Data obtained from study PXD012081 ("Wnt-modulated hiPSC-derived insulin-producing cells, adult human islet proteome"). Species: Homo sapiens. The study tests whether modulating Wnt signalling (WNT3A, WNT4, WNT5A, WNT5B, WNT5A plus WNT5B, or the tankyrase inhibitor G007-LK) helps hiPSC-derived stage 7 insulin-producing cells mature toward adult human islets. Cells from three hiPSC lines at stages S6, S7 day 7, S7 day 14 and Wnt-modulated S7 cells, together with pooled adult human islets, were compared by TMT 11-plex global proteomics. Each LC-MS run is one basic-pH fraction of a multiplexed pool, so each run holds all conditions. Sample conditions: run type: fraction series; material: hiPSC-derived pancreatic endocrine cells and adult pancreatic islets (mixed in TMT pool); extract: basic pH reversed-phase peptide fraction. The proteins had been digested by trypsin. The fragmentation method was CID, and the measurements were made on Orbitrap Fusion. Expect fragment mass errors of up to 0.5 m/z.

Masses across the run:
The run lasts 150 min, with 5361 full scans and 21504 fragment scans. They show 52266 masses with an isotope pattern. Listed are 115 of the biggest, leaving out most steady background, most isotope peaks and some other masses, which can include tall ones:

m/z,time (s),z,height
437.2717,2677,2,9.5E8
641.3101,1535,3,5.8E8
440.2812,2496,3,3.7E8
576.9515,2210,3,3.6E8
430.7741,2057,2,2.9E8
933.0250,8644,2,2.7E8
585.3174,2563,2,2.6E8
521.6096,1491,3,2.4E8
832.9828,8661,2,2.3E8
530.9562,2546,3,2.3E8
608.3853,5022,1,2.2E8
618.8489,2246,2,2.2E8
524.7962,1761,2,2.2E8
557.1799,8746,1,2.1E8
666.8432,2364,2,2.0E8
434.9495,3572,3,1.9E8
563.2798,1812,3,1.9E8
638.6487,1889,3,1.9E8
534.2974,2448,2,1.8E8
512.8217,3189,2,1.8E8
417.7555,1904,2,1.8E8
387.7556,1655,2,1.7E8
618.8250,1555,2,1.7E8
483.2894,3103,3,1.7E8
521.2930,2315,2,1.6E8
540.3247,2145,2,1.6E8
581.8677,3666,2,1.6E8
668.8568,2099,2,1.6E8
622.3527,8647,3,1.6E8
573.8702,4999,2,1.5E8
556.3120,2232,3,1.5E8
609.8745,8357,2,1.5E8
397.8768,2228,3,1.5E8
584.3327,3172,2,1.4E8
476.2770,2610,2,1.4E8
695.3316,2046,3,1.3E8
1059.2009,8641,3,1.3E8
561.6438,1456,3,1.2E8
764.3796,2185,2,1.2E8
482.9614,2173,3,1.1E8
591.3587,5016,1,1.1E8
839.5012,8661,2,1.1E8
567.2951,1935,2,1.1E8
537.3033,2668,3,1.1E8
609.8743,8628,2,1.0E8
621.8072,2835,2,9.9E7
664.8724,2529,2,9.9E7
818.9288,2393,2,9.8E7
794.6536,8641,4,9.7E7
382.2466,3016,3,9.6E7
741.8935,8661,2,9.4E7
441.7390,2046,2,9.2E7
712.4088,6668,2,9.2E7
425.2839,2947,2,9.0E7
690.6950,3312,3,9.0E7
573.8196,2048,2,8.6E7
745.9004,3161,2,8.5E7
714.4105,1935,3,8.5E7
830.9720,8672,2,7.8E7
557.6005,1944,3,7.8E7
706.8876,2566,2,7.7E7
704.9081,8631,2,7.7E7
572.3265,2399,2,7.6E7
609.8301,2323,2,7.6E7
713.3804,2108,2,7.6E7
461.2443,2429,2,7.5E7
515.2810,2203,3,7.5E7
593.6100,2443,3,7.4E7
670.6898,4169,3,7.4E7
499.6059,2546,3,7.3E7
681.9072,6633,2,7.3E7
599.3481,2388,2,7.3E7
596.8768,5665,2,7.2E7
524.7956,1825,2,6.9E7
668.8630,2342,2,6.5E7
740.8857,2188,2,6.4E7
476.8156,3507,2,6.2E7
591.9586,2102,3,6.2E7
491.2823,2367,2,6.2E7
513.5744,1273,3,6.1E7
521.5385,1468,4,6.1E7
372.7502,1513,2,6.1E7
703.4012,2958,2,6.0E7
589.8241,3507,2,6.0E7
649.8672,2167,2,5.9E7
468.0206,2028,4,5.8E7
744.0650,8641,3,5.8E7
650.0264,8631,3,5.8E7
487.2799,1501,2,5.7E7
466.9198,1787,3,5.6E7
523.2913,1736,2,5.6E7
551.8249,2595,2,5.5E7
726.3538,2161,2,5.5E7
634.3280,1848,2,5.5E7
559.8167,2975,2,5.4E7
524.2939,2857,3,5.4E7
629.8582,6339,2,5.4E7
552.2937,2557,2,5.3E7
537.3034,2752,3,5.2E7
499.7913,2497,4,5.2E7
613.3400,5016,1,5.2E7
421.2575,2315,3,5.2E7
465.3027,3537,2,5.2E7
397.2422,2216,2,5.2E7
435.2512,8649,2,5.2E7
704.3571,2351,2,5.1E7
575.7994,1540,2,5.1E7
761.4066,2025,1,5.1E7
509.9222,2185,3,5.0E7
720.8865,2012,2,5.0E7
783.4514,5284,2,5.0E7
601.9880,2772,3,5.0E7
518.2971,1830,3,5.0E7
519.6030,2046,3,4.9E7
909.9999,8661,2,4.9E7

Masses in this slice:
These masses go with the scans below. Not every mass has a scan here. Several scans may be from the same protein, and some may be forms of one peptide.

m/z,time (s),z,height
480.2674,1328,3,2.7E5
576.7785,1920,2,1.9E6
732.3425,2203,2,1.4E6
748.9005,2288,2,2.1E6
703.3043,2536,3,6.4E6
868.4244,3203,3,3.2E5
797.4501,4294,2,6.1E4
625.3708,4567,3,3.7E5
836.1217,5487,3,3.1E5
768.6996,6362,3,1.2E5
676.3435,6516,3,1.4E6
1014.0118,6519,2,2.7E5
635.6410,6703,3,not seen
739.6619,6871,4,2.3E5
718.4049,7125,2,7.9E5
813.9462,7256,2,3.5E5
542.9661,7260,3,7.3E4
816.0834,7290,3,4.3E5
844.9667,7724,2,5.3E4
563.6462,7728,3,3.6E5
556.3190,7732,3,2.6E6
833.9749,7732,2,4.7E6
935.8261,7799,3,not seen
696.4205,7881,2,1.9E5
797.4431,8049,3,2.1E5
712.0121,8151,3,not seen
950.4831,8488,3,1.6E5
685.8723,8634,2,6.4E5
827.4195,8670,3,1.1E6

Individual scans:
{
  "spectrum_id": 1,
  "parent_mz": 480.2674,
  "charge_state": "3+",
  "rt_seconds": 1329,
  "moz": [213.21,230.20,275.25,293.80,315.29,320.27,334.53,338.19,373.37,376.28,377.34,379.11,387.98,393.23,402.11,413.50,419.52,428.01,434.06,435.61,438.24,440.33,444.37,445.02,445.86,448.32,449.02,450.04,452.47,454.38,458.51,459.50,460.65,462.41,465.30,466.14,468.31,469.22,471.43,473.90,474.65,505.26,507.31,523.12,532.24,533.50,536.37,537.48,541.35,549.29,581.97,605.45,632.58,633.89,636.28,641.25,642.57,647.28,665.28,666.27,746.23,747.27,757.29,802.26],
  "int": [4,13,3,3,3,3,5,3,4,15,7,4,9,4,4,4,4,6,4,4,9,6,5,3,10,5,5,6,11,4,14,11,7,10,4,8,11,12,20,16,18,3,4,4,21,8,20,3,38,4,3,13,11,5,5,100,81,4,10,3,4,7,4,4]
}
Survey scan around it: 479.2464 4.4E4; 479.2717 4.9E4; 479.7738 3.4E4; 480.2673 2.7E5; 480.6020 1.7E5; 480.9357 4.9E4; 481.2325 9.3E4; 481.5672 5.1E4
Marked peaks:
m/z 376.28: y1
m/z 387.98: b4 2+
m/z 393.23: b1
m/z 445.86: y5 2+
m/z 452.47: b5 2+
m/z 474.65: precursor-H2O 3+
m/z 532.24: b6 2+ or b2-NH3
m/z 536.37: y2
m/z 537.48: y2 isotope
m/z 549.29: b2
m/z 665.28: y3
m/z 666.27: y3 isotope
Rank 1: (tmt)-YRPQEC(cam)K(tmt), 95%
From: Beta-1,4-galactosyltransferase 4 (B4GALT4, O60513)

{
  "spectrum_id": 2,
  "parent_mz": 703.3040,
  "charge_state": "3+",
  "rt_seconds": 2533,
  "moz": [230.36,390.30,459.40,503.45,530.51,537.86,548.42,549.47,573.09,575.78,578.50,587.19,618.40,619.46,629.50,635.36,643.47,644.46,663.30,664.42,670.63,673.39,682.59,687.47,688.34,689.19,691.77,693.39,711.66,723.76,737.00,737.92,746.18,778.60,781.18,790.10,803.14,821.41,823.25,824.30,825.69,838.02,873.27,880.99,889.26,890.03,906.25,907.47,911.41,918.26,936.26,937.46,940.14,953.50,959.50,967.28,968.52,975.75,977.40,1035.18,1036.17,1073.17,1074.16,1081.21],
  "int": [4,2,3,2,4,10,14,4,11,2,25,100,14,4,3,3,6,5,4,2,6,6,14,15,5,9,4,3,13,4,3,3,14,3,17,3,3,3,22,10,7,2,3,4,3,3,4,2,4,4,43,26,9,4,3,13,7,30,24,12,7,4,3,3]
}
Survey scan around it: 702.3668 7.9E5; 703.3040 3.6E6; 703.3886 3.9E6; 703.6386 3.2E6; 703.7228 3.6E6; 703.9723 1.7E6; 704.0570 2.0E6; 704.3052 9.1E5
Marked peaks:
m/z 548.42: y4
m/z 549.47: y4 isotope
m/z 587.19: b7 2+
m/z 618.40: b3
m/z 619.46: b3 isotope
m/z 643.47: b8 2+
m/z 663.30: y5
m/z 746.18: y11 2+
m/z 781.18: b10 2+
m/z 823.25: y6
m/z 824.30: y6 isotope
m/z 838.02: b11 2+
m/z 906.25: b5
m/z 936.26: y7
m/z 937.46: y7 isotope
m/z 967.28: b13 2+
m/z 1035.18: b6
m/z 1036.17: b6 isotope
Rank 1: (tmt)-C(cam)LDC(cam)QEHLC(cam)DNC(cam)VR, 99%
From: E3 ubiquitin-protein ligase TRIM71 (TRIM71, Q2Q1W2)

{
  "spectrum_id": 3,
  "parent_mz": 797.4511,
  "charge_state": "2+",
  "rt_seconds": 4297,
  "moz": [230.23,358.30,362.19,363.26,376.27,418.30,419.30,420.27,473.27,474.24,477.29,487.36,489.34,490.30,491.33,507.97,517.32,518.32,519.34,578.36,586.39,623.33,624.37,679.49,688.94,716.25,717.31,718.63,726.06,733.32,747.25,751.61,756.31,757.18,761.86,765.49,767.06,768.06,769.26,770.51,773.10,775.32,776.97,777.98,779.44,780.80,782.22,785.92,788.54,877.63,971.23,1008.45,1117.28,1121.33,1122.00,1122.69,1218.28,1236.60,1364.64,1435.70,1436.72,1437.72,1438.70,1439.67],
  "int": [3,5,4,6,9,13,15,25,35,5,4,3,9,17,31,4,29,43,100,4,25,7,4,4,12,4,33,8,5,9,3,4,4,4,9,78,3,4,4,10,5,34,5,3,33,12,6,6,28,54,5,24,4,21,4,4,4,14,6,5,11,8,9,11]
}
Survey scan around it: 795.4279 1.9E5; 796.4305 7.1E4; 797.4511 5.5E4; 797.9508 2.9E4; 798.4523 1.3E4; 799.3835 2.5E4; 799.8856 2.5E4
Marked peaks:
m/z 376.27: y1
m/z 473.27: b2
m/z 474.24: b2 isotope
m/z 477.29: y2
m/z 578.36: y3
m/z 586.39: b3
m/z 679.49: y4
m/z 717.31: b4
m/z 788.54: precursor-H2O 2+
m/z 877.63: y6
m/z 1008.45: y7
m/z 1121.33: y8
m/z 1236.60: y9
Rank 1: (tmt)-QDIMPTTTTK(tmt), 99%
From: Stonin-2 (STON2, Q8WXE9)

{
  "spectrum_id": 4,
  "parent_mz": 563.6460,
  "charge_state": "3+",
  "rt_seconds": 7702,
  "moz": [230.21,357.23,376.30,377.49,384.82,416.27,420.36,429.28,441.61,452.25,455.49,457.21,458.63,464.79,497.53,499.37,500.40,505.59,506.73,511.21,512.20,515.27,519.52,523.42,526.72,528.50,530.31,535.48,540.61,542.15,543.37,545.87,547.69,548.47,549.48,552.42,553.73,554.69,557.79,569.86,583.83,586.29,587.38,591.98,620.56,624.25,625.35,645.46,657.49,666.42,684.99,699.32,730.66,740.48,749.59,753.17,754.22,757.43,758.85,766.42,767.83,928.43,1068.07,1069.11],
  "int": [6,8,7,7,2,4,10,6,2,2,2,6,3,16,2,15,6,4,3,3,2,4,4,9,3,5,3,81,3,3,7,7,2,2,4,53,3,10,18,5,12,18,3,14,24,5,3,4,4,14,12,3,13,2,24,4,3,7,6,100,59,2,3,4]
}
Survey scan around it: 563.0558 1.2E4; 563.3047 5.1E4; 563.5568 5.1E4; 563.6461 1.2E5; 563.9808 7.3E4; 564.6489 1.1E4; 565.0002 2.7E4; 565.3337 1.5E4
Marked peaks:
m/z 376.30: y1
m/z 420.36: b7-H2O 2+
m/z 452.25: y6 2+
m/z 457.21: b3
m/z 464.79: b8 2+
m/z 499.37: b9-H2O 2+
m/z 523.42: y2
m/z 552.42: y8 2+
m/z 557.79: precursor-H2O 3+
m/z 583.83: b10 2+
m/z 586.29: b4
m/z 587.38: b4 isotope
m/z 645.46: y10 2+
m/z 699.32: b5
m/z 928.43: b8
Rank 1: (tmt)-GLGEISAASEFK(tmt), carrying a sodium ion in place of a proton (+21.982 Da) at an undetermined site, 90%
From: Neural cell adhesion molecule 1 (NCAM1, P13591)

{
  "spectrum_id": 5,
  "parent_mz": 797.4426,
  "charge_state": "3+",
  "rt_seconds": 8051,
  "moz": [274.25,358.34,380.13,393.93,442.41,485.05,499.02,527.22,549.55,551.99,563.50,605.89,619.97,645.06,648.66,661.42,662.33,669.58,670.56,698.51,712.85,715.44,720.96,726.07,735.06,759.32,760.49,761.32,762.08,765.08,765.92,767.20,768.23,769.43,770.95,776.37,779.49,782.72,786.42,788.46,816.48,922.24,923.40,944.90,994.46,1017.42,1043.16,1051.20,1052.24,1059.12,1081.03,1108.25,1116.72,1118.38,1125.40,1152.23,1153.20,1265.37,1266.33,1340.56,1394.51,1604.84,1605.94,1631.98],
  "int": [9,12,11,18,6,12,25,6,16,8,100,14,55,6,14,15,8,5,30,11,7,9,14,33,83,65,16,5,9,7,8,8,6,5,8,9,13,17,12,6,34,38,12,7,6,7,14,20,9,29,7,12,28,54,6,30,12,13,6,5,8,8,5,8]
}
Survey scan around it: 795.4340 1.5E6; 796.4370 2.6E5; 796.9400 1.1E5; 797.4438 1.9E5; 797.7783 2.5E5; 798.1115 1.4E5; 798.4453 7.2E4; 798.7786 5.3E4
Marked peaks:
m/z 358.34: b2 2+
m/z 380.13: y6 2+
m/z 393.93: b3 2+
m/z 442.41: b4 2+
m/z 485.05: y4-NH3
m/z 499.02: b5 2+
m/z 563.50: b6 2+
m/z 619.97: b7 2+
m/z 645.06: y5-NH3
m/z 661.42: b8-H2O 2+
m/z 670.56: b8 2+
m/z 715.44: b2
m/z 726.07: b9-H2O 2+
m/z 735.06: b9 2+
m/z 759.32: y6
m/z 760.49: y6 isotope
m/z 786.42: b3
m/z 816.48: b10 2+
m/z 922.24: y7
m/z 923.40: y7 isotope
m/z 944.90: b12 2+
m/z 994.46: b13 2+
m/z 1017.42: y15 2+
m/z 1051.20: y8
m/z 1052.24: y8 isotope
m/z 1059.12: b14 2+
m/z 1108.25: b15 2+
m/z 1125.40: b6
m/z 1152.23: y9
m/z 1153.20: y9 isotope
m/z 1265.37: y10
m/z 1266.33: y10 isotope
m/z 1394.51: y11
m/z 1604.84: y13
m/z 1605.94: y13 isotope
m/z 1631.98: b10
Rank 1: (tmt)-QK(tmt)APLEITEYPC(cam)VEVR, 99%
From: Ankyrin-2 (ANK2, Q01484)

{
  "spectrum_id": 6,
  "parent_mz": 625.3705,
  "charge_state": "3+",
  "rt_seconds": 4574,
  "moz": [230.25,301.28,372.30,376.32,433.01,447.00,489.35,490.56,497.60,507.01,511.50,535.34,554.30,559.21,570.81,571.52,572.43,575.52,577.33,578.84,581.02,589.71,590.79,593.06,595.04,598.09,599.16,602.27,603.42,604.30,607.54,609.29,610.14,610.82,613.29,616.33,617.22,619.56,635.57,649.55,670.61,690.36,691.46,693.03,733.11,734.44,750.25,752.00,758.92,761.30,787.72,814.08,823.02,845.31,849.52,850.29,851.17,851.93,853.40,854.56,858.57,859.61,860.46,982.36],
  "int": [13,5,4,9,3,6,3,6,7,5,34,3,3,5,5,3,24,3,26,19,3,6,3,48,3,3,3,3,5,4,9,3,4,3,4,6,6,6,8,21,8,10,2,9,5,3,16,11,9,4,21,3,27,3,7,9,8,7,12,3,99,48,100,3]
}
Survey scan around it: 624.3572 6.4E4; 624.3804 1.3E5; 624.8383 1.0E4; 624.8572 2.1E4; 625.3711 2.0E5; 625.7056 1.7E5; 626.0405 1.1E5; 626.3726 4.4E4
Marked peaks:
m/z 301.28: b1
m/z 372.30: b2
m/z 376.32: y1
m/z 511.50: b5 2+
m/z 535.34: b3
m/z 577.33: y3
m/z 593.06: b6 2+
m/z 649.55: b7 2+
m/z 670.61: y7 2+
m/z 690.36: y4
m/z 691.46: y4 isotope
m/z 693.03: b8 2+
m/z 750.25: b9 2+
m/z 752.00: y8 2+
m/z 787.72: y9 2+
m/z 853.40: y5
m/z 854.56: y5 isotope
m/z 982.36: y6
Rank 1: (tmt)-AAYK(tmt)EYISNK(tmt), 99%
From: Nucleolar transcription factor 1 (UBTF, P17480)

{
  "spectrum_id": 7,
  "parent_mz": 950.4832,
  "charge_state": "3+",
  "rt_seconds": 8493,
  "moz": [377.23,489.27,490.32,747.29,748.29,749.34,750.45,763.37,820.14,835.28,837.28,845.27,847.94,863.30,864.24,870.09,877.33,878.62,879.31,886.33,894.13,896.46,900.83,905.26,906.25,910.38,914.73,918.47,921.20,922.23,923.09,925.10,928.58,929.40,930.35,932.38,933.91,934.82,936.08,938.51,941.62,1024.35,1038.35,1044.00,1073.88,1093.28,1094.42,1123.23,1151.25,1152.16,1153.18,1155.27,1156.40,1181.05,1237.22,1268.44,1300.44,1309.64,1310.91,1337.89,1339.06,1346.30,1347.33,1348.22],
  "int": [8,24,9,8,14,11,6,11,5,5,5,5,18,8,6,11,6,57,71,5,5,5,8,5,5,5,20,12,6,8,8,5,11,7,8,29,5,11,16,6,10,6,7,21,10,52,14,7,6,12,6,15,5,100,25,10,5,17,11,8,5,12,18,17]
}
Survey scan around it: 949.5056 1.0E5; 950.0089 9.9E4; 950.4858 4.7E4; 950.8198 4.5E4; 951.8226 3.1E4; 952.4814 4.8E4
Marked peaks:
m/z 377.23: b1
m/z 489.27: y4
m/z 763.37: b5
m/z 820.14: b6
m/z 847.94: b14 2+
m/z 879.31: y16 2+
m/z 896.46: b15 2+
m/z 921.20: b7
m/z 930.35: y9
m/z 1038.35: b18 2+
m/z 1044.00: y20 2+
m/z 1073.88: b19 2+
m/z 1093.28: b9
m/z 1094.42: b9 isotope
m/z 1152.16: y22 2+
m/z 1155.27: y11
m/z 1156.40: y11 isotope
m/z 1181.05: b21 2+ or y23 2+
m/z 1237.22: y24 2+
m/z 1309.64: b23 2+
Rank 1: (tmt)-FLGSEGTGN(deam)GQFLRPQGVAVDQEGR, 90%
From: E3 ubiquitin-protein ligase TRIM71 (TRIM71, Q2Q1W2)

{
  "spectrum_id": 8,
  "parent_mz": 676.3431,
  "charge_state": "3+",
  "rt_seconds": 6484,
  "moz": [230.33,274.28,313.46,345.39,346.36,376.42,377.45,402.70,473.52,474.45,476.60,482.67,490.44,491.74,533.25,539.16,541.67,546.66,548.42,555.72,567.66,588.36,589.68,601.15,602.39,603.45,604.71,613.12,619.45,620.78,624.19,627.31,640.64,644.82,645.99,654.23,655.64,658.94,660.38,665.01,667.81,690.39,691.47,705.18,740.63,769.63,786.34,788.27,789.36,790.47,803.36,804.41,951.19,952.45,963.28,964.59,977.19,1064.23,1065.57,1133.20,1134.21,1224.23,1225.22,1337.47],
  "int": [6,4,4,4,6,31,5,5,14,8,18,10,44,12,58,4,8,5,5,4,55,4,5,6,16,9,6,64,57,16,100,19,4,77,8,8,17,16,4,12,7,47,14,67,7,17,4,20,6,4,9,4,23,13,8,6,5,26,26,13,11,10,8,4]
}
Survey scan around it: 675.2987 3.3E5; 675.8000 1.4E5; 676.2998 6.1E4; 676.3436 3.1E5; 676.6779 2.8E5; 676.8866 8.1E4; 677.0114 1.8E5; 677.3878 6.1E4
Marked peaks:
m/z 376.42: y1
m/z 377.45: y1 isotope
m/z 476.60: b6 2+
m/z 482.67: y6 2+
m/z 490.44: y2
m/z 533.25: b7 2+
m/z 588.36: b3
m/z 602.39: y3-NH3
m/z 613.12: b8 2+
m/z 619.45: y3
m/z 620.78: y8 2+
m/z 660.38: b9-H2O 2+
m/z 690.39: y4
m/z 691.47: y4 isotope
m/z 705.18: b10 2+
m/z 769.63: b11 2+
m/z 786.34: y5-NH3
m/z 788.27: b5
m/z 789.36: b5 isotope
m/z 803.36: y5
m/z 804.41: y5 isotope
m/z 951.19: b6
m/z 963.28: y6
m/z 1064.23: b7
m/z 1337.47: b9
Rank 1: (tmt)-NDEAEYIC(cam)IAENK(tmt), 99%
From: Neural cell adhesion molecule 1 (NCAM1, P13591)

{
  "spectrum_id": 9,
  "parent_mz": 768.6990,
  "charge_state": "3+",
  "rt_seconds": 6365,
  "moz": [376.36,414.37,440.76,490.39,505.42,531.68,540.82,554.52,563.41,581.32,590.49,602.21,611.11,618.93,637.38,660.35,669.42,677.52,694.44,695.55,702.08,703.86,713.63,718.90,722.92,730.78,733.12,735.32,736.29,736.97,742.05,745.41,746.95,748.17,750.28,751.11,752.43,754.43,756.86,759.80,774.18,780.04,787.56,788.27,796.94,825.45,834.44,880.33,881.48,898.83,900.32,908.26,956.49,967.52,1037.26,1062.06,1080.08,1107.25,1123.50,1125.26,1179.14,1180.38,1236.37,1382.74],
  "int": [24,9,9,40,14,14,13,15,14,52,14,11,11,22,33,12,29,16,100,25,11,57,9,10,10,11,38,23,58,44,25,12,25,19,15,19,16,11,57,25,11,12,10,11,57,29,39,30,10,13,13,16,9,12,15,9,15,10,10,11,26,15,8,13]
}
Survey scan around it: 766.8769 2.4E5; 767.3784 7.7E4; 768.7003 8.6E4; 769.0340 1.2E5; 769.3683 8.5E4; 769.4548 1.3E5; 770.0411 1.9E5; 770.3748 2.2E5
Marked peaks:
m/z 376.36: y1
m/z 440.76: y5 2+
m/z 490.39: y2
m/z 563.41: y8 2+
m/z 581.32: b8-H2O 2+
m/z 590.49: b8 2+
m/z 602.21: b3
m/z 618.93: b9 2+
m/z 637.38: y3
m/z 660.35: b10-H2O 2+
m/z 669.42: b10 2+
m/z 694.44: y4
m/z 695.55: y4 isotope
m/z 703.86: b11-H2O 2+
m/z 745.41: b4-NH3
m/z 796.94: b12-H2O 2+
m/z 825.45: b13-H2O 2+
m/z 834.44: b13 2+
m/z 880.33: y5
m/z 881.48: y5 isotope
m/z 908.26: b14 2+
m/z 967.52: y6
m/z 1236.37: b9
m/z 1382.74: y11
Rank 1: (tmt)-QEDC(cam)C(cam)GTVGTSWGFNK(tmt), 99%
From: Latent-transforming growth factor beta-binding protein 1 (LTBP1, Q14766)

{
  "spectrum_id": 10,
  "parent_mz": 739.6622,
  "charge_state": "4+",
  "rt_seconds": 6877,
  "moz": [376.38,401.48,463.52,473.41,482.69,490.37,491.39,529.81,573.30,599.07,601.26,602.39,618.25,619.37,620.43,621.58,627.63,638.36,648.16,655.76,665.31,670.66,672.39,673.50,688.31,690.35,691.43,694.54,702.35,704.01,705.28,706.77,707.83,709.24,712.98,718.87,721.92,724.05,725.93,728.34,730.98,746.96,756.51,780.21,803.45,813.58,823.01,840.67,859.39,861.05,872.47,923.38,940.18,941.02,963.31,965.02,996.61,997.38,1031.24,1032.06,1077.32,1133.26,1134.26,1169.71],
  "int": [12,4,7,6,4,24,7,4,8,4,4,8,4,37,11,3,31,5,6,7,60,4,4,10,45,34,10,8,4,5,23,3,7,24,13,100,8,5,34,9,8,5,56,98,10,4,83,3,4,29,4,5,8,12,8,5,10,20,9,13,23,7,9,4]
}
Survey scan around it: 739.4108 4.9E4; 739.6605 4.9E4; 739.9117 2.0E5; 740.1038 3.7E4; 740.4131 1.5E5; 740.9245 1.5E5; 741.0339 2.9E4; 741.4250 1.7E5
Compared with scan 8, the neutral mass is about 928.61 Da heavier. The peaks in common include that scan's y1, y2, y3, y4 and y5. Moved by the same mass, divided by the ion's charge: scan 8's b6 2+ to 941.02 (b10 2+ here), b7 2+ to 997.38 (b11 2+ here), b8 2+ to 1077.32 (b12 2+ here).
Marked peaks:
m/z 376.38: y1
m/z 490.37: y2
m/z 491.39: y2 isotope
m/z 573.30: b9 3+
m/z 601.26: y3-H2O
m/z 602.39: y3-NH3
m/z 619.37: y3
m/z 627.63: b10 3+
m/z 665.31: b11 3+
m/z 672.39: y4-H2O
m/z 690.35: y4
m/z 691.43: y4 isotope
m/z 694.54: b6 2+
m/z 756.51: b13 3+
m/z 780.21: b14 3+
m/z 803.45: y5
m/z 823.01: b15 3+
m/z 861.05: b16 3+
m/z 941.02: b10 2+
m/z 997.38: b11 2+
m/z 1077.32: b12 2+
Rank 1: (tmt)-K(tmt)VDK(tmt)NDEAEYIC(cam)IAENK(tmt), 99%
From: Neural cell adhesion molecule 1 (NCAM1, P13591)

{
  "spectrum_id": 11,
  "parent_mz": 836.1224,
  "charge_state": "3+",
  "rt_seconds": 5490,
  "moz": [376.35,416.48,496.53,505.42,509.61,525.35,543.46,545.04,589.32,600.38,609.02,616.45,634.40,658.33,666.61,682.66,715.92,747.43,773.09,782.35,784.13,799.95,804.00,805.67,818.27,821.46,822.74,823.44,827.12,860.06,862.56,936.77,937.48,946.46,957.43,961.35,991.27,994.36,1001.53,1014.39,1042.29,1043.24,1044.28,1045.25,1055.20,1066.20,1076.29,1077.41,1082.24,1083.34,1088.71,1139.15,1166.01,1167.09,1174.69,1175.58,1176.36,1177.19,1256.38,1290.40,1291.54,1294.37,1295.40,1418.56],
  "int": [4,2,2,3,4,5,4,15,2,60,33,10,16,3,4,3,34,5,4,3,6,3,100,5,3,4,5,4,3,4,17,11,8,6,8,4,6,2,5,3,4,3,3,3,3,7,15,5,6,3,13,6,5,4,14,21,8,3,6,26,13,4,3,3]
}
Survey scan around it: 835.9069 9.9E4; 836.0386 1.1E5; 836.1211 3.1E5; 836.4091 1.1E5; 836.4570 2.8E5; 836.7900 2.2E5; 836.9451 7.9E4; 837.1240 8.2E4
Marked peaks:
m/z 376.35: y1
m/z 505.42: y2
m/z 545.04: y5 2+
m/z 609.02: y6 2+
m/z 616.45: y3-H2O or b4-H2O
m/z 634.40: y3 or b4
m/z 715.92: y8 2+
m/z 747.43: b5
m/z 862.56: b6
m/z 936.77: b13 2+ or y12 2+
m/z 1001.53: b14 2+
m/z 1045.25: y14 2+
m/z 1066.20: b15 2+
m/z 1076.29: b8
m/z 1077.41: b8 isotope
m/z 1088.71: y5 or y15 2+
m/z 1175.58: b9
m/z 1290.40: b10
m/z 1291.54: b10 isotope
m/z 1418.56: b11
Rank 1: (tmt)-TSTDLDVDVDQPK(tmt)EEK(tmt), 99%
From: Latent-transforming growth factor beta-binding protein 1 (LTBP1, Q14766)

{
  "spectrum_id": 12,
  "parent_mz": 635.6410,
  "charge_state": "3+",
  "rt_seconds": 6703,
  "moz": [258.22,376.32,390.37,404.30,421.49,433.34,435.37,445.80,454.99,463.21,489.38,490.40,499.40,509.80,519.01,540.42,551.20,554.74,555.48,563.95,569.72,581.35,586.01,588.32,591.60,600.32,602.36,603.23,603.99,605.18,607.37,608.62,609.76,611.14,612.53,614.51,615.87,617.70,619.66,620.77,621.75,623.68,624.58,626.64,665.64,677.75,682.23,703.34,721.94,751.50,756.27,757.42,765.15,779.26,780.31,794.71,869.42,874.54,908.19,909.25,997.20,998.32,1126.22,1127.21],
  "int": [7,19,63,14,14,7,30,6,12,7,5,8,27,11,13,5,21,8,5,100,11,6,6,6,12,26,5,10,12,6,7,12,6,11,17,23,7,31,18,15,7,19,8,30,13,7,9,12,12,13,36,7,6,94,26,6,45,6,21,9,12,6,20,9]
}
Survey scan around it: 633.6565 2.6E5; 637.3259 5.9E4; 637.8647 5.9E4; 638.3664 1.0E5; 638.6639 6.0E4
Marked peaks:
m/z 390.37: y7 2+
m/z 404.30: y4
m/z 435.37: b5 2+
m/z 445.80: y8-H2O 2+
m/z 454.99: y8 2+
m/z 499.40: b6 2+
m/z 509.80: y9-H2O 2+
m/z 519.01: y9 2+
m/z 551.20: y5
m/z 554.74: b7-H2O 2+
m/z 563.95: b7 2+
m/z 603.23: b8-H2O 2+
m/z 612.53: b8 2+
m/z 677.75: b9 2+
m/z 682.23: y6
m/z 751.50: b10 2+
m/z 756.27: b4
m/z 757.42: b4 isotope
m/z 779.26: y7
m/z 780.31: y7 isotope
m/z 794.71: b11 2+
m/z 869.42: b5
m/z 908.19: y8
m/z 909.25: y8 isotope
Rank 1: (tmt)-M(ox)YTDIQEPMFSAAR, 99%
From: Ubiquilin-4 (UBQLN4, Q9NRR5)

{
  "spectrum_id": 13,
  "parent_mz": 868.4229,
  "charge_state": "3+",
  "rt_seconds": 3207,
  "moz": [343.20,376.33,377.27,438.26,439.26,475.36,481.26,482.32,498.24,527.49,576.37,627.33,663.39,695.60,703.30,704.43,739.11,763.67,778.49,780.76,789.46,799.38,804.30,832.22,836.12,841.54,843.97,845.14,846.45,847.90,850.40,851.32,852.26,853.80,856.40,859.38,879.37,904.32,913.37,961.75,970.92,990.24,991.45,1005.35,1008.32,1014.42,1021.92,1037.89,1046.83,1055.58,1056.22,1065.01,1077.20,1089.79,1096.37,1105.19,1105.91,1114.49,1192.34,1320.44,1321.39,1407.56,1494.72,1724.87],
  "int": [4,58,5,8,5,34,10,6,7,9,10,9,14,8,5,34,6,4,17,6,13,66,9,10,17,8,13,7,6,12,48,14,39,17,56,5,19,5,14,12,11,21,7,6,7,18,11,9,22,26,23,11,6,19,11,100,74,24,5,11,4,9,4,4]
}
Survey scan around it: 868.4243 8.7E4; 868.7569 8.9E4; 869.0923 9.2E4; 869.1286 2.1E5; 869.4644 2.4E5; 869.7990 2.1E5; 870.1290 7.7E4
Marked peaks:
m/z 343.20: b1
m/z 376.33: y1
m/z 377.27: y1 isotope
m/z 475.36: y2
m/z 576.37: y3
m/z 663.39: y4
m/z 695.60: b12-H2O 2+
m/z 703.30: b5
m/z 704.43: b12 2+
m/z 739.11: b13-H2O 2+
m/z 763.67: y12 2+
m/z 778.49: y5
m/z 789.46: b14-H2O 2+
m/z 804.30: b6
m/z 853.80: b15-H2O 2+
m/z 879.37: y6
m/z 904.32: b16-H2O 2+
m/z 913.37: b16 2+
m/z 970.92: b17 2+
m/z 1005.35: b18-H2O 2+
m/z 1014.42: b18 2+
m/z 1056.22: b19-H2O 2+
m/z 1065.01: b19 2+
m/z 1105.91: b20-H2O 2+
m/z 1114.49: b20 2+
m/z 1192.34: b10
m/z 1320.44: b11
m/z 1321.39: b11 isotope
m/z 1407.56: b12
m/z 1494.72: b13
Rank 1: (tmt)-LASSDTGESDQSSTETDSTVK(tmt), 99%
From: Tetratricopeptide repeat protein 28 (TTC28, Q96AY4)

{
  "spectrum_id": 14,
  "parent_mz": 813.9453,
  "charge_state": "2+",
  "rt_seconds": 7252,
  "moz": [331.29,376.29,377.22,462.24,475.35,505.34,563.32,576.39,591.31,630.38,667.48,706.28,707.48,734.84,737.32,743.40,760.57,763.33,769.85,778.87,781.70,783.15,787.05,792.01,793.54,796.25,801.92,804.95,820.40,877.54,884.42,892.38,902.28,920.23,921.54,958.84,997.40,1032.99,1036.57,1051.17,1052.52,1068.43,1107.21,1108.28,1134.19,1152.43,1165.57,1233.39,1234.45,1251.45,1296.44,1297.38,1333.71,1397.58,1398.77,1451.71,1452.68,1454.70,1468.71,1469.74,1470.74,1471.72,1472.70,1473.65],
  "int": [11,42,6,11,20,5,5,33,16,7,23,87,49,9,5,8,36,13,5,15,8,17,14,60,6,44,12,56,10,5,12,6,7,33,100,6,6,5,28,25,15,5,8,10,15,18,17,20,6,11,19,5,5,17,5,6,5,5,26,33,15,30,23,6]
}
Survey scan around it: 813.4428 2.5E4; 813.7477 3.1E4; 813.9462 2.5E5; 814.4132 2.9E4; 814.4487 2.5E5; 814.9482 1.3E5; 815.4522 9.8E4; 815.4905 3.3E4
Marked peaks:
m/z 331.29: b1
m/z 376.29: y1
m/z 377.22: y1 isotope
m/z 462.24: b2
m/z 475.35: y2
m/z 563.32: a3
m/z 576.39: y3
m/z 591.31: b3
m/z 706.28: b4
m/z 804.95: precursor-H2O 2+
m/z 820.40: y5
m/z 892.38: a6
m/z 902.28: b6-H2O
m/z 921.54: y6
m/z 1036.57: y7
m/z 1152.43: b8
m/z 1165.57: y8
m/z 1251.45: b9
Rank 1: (tmt)-TMEDTLMTVK(tmt), 99%
From: Arfaptin-2 (ARFIP2, P53365)

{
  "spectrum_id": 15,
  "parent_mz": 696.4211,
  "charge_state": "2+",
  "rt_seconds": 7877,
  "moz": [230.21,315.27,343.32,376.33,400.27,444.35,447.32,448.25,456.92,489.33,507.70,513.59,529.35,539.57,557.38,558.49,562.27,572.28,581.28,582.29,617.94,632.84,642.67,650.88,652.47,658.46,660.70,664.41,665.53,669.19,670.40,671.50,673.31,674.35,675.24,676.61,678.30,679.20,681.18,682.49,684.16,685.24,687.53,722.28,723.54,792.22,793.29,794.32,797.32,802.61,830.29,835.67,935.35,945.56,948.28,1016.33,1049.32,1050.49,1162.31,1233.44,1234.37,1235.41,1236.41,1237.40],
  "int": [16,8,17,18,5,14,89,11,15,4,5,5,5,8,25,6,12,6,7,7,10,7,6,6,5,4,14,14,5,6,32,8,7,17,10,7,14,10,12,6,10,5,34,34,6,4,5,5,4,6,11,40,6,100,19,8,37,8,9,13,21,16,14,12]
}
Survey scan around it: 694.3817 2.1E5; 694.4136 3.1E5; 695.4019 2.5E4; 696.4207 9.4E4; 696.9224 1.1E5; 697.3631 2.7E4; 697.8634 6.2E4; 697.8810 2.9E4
Marked peaks:
m/z 315.27: a1
m/z 343.32: b1
m/z 376.33: y1
m/z 444.35: b2
m/z 447.32: y2
m/z 448.25: y2 isotope
m/z 529.35: a3
m/z 539.57: b3-H2O
m/z 557.38: b3
m/z 558.49: b3 isotope
m/z 562.27: y3
m/z 652.47: b4-H2O
m/z 670.40: b4
m/z 671.50: b4 isotope
m/z 687.53: precursor-H2O 2+
m/z 722.28: y4
m/z 830.29: b5
m/z 835.67: y5
m/z 945.56: b6
m/z 1016.33: b7
m/z 1049.32: y7
m/z 1050.49: y7 isotope
Rank 1: (tmt)-LTLLC(cam)DAK(tmt), 99%
From: Elongator complex protein 6 (ELP6, Q0PNE2)

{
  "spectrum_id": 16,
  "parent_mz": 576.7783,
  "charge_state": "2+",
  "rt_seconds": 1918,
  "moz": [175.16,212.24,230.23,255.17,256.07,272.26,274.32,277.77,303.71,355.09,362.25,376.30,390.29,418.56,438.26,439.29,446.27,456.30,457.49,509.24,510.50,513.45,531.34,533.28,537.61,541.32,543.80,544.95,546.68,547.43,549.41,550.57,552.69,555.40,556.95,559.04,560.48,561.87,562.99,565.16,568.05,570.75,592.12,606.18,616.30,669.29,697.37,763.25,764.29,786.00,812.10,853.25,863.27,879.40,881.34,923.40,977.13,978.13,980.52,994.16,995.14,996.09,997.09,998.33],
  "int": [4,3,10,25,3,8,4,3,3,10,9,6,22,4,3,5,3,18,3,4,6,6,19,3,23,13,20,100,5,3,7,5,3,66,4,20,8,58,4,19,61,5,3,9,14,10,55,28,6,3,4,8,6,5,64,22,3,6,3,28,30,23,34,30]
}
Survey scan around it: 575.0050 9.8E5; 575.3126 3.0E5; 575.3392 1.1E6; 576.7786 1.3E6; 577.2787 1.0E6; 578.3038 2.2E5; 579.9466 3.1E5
Marked peaks:
m/z 175.16: y1
m/z 255.17: y2-NH3
m/z 272.26: y2
m/z 362.25: a1
m/z 390.29: b1
m/z 438.26: y4-H2O
m/z 439.29: y4-NH3
m/z 456.30: y4
m/z 457.49: y4 isotope
m/z 509.24: a2
m/z 568.05: precursor-H2O 2+
m/z 616.30: y5
m/z 669.29: a3
m/z 697.37: b3
m/z 763.25: y6
m/z 764.29: y6 isotope
m/z 863.27: b5-H2O
m/z 881.34: b5
Rank 1: (tmt)-C(cam)FC(cam)PSPR, 98%
From: Neurogenic locus notch homolog protein 2 (NOTCH2, Q04721)

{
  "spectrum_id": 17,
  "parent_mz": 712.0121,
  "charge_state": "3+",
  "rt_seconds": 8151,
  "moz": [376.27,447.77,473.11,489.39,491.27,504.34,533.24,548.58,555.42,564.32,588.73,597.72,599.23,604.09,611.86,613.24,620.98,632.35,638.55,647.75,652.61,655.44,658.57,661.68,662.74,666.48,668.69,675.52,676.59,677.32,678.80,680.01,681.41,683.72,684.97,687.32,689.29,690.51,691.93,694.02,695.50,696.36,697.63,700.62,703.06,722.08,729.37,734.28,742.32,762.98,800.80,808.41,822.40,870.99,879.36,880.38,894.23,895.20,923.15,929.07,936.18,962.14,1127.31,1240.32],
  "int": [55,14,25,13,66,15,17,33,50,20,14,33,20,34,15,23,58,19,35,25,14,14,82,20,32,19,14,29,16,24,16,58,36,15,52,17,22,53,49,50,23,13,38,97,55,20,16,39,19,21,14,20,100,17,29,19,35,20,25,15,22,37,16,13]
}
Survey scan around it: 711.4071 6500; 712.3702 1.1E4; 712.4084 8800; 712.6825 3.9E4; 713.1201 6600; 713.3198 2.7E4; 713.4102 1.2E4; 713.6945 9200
Marked peaks:
m/z 376.27: y1
m/z 447.77: y5 2+
m/z 473.11: b3-H2O or y2-H2O
m/z 491.27: y2 or b3
m/z 504.34: y6 2+
m/z 555.42: b9-H2O 2+
m/z 564.32: b9 2+
m/z 604.09: b4
m/z 611.86: b10-H2O 2+
m/z 620.98: b10 2+
m/z 677.32: y3
m/z 691.93: b11-H2O 2+
m/z 700.62: b11 2+
m/z 729.37: b12 2+
m/z 734.28: y4
m/z 870.99: b14-H2O 2+
m/z 879.36: b7
m/z 880.38: b7 isotope
m/z 894.23: y5
m/z 895.20: y5 isotope
m/z 1127.31: b9
Rank 1: (tmt)-GM(ox)GLSMGTM(ox)IC(cam)GWDK(tmt), 50%; (tmt)-GMGLSM(ox)GTM(ox)IC(cam)GWDK(tmt), 40%; (tmt)-GM(ox)GLSM(ox)GTMIC(cam)GWDK(tmt), 10%
From: Proteasome subunit beta type-5 (PSMB5, P28074)

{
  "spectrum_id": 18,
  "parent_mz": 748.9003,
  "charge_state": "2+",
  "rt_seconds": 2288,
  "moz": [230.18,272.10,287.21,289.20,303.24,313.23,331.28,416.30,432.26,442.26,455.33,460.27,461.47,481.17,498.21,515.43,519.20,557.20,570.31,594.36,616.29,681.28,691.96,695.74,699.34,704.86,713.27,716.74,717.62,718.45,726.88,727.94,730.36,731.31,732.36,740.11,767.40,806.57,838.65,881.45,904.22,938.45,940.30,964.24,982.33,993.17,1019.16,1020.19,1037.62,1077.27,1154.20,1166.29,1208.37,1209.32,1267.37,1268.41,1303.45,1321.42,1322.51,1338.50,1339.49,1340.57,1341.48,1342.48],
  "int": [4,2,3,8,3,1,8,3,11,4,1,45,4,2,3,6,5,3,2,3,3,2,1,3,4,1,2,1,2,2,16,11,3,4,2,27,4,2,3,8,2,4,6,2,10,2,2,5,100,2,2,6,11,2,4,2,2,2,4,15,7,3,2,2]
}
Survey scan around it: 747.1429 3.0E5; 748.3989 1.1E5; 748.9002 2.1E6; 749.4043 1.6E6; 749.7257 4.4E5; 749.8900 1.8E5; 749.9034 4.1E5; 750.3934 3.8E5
Marked peaks:
m/z 272.10: y2-NH3
m/z 289.20: y2
m/z 303.24: a1
m/z 331.28: b1
m/z 432.26: a2
m/z 442.26: b2-H2O
m/z 460.27: b2
m/z 498.21: y4-NH3
m/z 519.20: y9 2+
m/z 557.20: b3
m/z 616.29: y5
m/z 713.27: y6-NH3
m/z 730.36: y6
m/z 740.11: precursor-H2O 2+
m/z 767.40: b5
m/z 881.45: b6
m/z 940.30: y8
m/z 982.33: b7
m/z 1037.62: y9
m/z 1208.37: b9
m/z 1209.32: b9 isotope
m/z 1322.51: b10
Rank 1: (tmt)-TEPPLNTPENR, 99%
From: Actin-related protein 3 (ACTR3, P61158) (or a close relative)

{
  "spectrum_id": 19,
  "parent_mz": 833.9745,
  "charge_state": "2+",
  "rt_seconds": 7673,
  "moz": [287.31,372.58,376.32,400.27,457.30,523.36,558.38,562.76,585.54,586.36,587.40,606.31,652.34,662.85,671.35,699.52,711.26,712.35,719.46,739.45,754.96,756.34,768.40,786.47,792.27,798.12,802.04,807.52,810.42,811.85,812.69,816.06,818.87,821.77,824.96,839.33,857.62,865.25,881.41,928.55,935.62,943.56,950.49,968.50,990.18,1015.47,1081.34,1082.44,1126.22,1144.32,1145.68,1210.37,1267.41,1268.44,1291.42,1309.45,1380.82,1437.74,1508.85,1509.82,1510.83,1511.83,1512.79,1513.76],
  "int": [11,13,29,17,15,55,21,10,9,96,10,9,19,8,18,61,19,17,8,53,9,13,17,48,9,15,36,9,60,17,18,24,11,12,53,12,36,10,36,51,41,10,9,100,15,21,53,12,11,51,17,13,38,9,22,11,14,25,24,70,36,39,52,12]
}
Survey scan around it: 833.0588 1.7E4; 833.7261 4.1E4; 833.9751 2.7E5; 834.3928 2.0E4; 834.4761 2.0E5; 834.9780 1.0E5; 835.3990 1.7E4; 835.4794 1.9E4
Relative to scan 4, the neutral mass is about 21.98 Da lighter. Shared peaks include that scan's b3, b4, b5, b8, y1 and y2.
Marked peaks:
m/z 287.31: b1
m/z 376.32: y1
m/z 400.27: b2
m/z 457.30: b3
m/z 523.36: y2
m/z 558.38: a4
m/z 586.36: b4
m/z 587.40: b4 isotope
m/z 652.34: y3
m/z 671.35: a5
m/z 699.52: b5
m/z 739.45: y4
m/z 768.40: b6-H2O
m/z 786.47: b6
m/z 810.42: y5
m/z 824.96: precursor-H2O 2+
m/z 857.62: b7
m/z 881.41: y6
m/z 928.55: b8
m/z 950.49: y7-H2O
m/z 968.50: y7
m/z 1015.47: b9
m/z 1081.34: y8
m/z 1082.44: y8 isotope
m/z 1267.41: y10
m/z 1268.44: y10 isotope
m/z 1380.82: y11
Rank 1: (tmt)-GLGEISAASEFK(tmt), 99%
From: Neural cell adhesion molecule 1 (NCAM1, P13591)

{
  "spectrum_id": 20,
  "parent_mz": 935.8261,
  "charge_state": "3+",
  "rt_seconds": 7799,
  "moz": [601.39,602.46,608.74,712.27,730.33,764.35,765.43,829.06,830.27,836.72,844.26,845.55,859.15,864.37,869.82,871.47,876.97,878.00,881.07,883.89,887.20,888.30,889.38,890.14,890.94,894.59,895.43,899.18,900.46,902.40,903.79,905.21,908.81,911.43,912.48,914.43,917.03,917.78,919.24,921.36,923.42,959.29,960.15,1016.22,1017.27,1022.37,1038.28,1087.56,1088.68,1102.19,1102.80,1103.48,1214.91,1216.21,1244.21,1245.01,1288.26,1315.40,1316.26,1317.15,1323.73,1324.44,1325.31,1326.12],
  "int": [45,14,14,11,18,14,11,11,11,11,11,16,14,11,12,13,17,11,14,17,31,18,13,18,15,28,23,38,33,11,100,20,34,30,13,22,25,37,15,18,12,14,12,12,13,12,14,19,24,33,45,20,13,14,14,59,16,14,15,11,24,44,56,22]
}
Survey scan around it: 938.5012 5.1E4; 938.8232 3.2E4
Marked peaks:
m/z 601.39: y3
m/z 602.46: y3 isotope
m/z 730.33: y4 or b12 2+
m/z 845.55: y10 2+
m/z 887.20: b7
m/z 888.30: b7 isotope
m/z 1017.27: y13 2+
m/z 1038.28: b15 2+
m/z 1087.56: y5
m/z 1102.80: b16 2+
m/z 1214.91: b18 2+
m/z 1245.01: y18 2+
Rank 1: (tmt)-SPSEAADEVC(cam)ALEEK(tmt)EPQK(tmt) selected as M+1, 99%
From: Ran-binding protein 3 (RANBP3, Q9H6Z4)

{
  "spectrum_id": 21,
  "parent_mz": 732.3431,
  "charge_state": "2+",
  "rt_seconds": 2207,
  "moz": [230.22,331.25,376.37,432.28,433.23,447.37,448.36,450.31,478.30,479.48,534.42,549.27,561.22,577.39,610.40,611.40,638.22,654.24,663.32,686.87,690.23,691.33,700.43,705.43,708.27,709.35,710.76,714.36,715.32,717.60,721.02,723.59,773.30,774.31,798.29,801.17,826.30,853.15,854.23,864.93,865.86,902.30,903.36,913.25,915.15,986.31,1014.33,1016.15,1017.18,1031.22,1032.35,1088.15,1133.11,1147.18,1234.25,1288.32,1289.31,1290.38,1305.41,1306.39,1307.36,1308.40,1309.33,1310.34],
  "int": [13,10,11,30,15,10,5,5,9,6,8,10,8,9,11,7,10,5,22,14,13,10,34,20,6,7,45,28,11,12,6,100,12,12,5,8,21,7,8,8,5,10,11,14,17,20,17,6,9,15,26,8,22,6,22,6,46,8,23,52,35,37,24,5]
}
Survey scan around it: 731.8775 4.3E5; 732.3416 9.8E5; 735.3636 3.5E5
Marked peaks:
m/z 331.25: b1
m/z 450.31: a2
m/z 478.30: b2
m/z 549.27: b3
m/z 638.22: y5
m/z 663.32: b4
m/z 723.59: precursor-H2O 2+
m/z 798.29: a5
m/z 801.17: y6
m/z 826.30: b5
m/z 913.25: b6
m/z 915.15: y7
m/z 986.31: y8
m/z 1014.33: b7
m/z 1133.11: y9
m/z 1289.31: b9
m/z 1290.38: b9 isotope
Rank 1: (tmt)-TFANYSTC(cam)DR, 99%
From: NAD(+) hydrolase SARM1 (SARM1, Q6SZW1)

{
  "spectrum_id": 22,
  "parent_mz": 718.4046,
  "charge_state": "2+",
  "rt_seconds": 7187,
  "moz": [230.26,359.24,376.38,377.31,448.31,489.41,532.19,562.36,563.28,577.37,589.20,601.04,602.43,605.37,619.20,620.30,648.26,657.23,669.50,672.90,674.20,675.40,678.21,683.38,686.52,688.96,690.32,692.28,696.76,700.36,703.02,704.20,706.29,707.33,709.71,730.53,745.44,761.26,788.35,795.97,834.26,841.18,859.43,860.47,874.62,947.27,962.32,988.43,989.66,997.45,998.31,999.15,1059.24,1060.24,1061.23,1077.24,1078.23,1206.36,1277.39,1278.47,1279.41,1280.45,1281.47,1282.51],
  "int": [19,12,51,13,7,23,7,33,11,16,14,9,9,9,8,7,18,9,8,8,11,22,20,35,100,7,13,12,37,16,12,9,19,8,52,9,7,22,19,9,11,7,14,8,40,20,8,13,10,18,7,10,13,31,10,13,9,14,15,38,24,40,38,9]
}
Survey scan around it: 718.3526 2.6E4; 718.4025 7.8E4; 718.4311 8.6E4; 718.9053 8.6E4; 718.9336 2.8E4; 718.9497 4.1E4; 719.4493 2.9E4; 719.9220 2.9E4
Marked peaks:
m/z 359.24: b1
m/z 376.38: y1
m/z 377.31: y1 isotope
m/z 562.36: y2
m/z 563.28: y2 isotope
m/z 648.26: b3
m/z 675.40: y3
m/z 709.71: precursor-H2O 2+
m/z 761.26: b4
m/z 788.35: y4
m/z 874.62: b5
Rank 1: (tmt)-EC(cam)ELLWK(tmt), 95%
From: E3 ubiquitin-protein ligase TRIM71 (TRIM71, Q2Q1W2)

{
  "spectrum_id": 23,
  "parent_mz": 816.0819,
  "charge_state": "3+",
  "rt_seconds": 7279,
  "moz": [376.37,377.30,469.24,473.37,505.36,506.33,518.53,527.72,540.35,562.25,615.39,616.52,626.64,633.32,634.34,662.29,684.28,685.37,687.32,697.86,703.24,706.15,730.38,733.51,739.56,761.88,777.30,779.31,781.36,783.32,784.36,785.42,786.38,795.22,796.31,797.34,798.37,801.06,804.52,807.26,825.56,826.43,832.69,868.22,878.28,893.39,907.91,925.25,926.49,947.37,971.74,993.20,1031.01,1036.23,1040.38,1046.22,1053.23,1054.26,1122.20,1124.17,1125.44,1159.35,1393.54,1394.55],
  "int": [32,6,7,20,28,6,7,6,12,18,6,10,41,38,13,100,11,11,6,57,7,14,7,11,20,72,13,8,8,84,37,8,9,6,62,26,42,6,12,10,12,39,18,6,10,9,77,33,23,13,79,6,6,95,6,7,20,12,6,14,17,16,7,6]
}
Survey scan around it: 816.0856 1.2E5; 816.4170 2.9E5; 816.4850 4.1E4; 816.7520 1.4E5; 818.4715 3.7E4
Marked peaks:
m/z 376.37: y1
m/z 377.30: y1 isotope
m/z 505.36: y2
m/z 506.33: y2 isotope
m/z 562.25: b8 2+
m/z 615.39: y3-H2O
m/z 626.64: b9 2+
m/z 633.32: y3
m/z 634.34: y3 isotope
m/z 662.29: b10 2+
m/z 684.28: b4
m/z 761.88: b12 2+
m/z 779.31: y4-NH3
m/z 783.32: b5
m/z 784.36: b5 isotope
m/z 796.31: y4
m/z 797.34: y4 isotope
m/z 832.69: y12 2+
m/z 907.91: b14 2+
m/z 925.25: y5
m/z 947.37: y14 2+
m/z 971.74: b15 2+
m/z 1036.23: b16 2+
m/z 1053.23: y6
m/z 1054.26: y6 isotope
m/z 1393.54: b11
m/z 1394.55: b11 isotope
Rank 1: (tmt)-DHAMVPLEEAAQEYQEK(tmt), 99%
From: E3 ubiquitin-protein ligase TRIM21 (TRIM21, P19474)

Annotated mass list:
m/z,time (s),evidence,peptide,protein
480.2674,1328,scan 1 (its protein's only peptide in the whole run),(tmt)-YRPQEC(cam)K(tmt),B4GALT4 (rests on one peptide)
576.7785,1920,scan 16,(tmt)-C(cam)FC(cam)PSPR,NOTCH2
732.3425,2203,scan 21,(tmt)-TFANYSTC(cam)DR,SARM1
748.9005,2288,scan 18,(tmt)-TEPPLNTPENR,ACTR3 (or a close relative)
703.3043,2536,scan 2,(tmt)-C(cam)LDC(cam)QEHLC(cam)DNC(cam)VR,TRIM71
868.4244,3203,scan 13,(tmt)-LASSDTGESDQSSTETDSTVK(tmt),TTC28
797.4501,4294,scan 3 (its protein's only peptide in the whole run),(tmt)-QDIMPTTTTK(tmt),STON2 (rests on one peptide)
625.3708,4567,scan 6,(tmt)-AAYK(tmt)EYISNK(tmt),UBTF
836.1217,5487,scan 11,(tmt)-TSTDLDVDVDQPK(tmt)EEK(tmt),LTBP1
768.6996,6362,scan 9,(tmt)-QEDC(cam)C(cam)GTVGTSWGFNK(tmt),LTBP1
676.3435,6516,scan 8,(tmt)-NDEAEYIC(cam)IAENK(tmt),NCAM1
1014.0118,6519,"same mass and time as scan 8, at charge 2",(tmt)-NDEAEYIC(cam)IAENK(tmt),NCAM1
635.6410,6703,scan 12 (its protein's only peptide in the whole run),(tmt)-M(ox)YTDIQEPMFSAAR,UBQLN4 (rests on one peptide)
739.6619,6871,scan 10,(tmt)-K(tmt)VDK(tmt)NDEAEYIC(cam)IAENK(tmt),NCAM1
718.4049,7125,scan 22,(tmt)-EC(cam)ELLWK(tmt),TRIM71
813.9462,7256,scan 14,(tmt)-TMEDTLMTVK(tmt),ARFIP2
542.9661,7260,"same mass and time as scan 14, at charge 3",(tmt)-TMEDTLMTVK(tmt),ARFIP2
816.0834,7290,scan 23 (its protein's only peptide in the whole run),(tmt)-DHAMVPLEEAAQEYQEK(tmt),TRIM21 (rests on one peptide)
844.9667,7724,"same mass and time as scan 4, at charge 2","(tmt)-GLGEISAASEFK(tmt), carrying a sodium ion in place of a proton (+21.982 Da) at an undetermined site",NCAM1
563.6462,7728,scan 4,(tmt)-GLGEISAASEFK(tmt) with a sodium ion in place of a proton (+21.982 Da); the site is not settled,NCAM1
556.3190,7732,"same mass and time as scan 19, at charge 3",(tmt)-GLGEISAASEFK(tmt),NCAM1
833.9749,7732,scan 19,(tmt)-GLGEISAASEFK(tmt),NCAM1
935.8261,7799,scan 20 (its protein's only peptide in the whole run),(tmt)-SPSEAADEVC(cam)ALEEK(tmt)EPQK(tmt) selected as M+1,RANBP3 (rests on one peptide)
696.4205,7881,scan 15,(tmt)-LTLLC(cam)DAK(tmt),ELP6
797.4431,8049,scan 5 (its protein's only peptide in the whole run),(tmt)-QK(tmt)APLEITEYPC(cam)VEVR,ANK2 (rests on one peptide)
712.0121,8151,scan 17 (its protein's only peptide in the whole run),(tmt)-GM(ox)GLSMGTM(ox)IC(cam)GWDK(tmt) (site uncertain),PSMB5 (rests on one peptide)
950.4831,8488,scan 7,(tmt)-FLGSEGTGN(deam)GQFLRPQGVAVDQEGR,TRIM71
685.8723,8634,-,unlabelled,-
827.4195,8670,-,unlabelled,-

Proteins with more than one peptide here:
- Scans 2, 7 and 22: 3 peptides of E3 ubiquitin-protein ligase TRIM71 (TRIM71, Q2Q1W2). These scans cover residues 212-225, 379-385 and 783-807 of its 868 residues.
- Scans 4, 8, 10 and 19: 3 peptides of Neural cell adhesion molecule 1 (NCAM1, P13591). These scans cover residues 276-292 and 593-604 of its 858 residues.
- Scans 9 and 11: 2 peptides of Latent-transforming growth factor beta-binding protein 1 (LTBP1, Q14766). These scans cover residues 578-593 and 1331-1346 of its 1721 residues.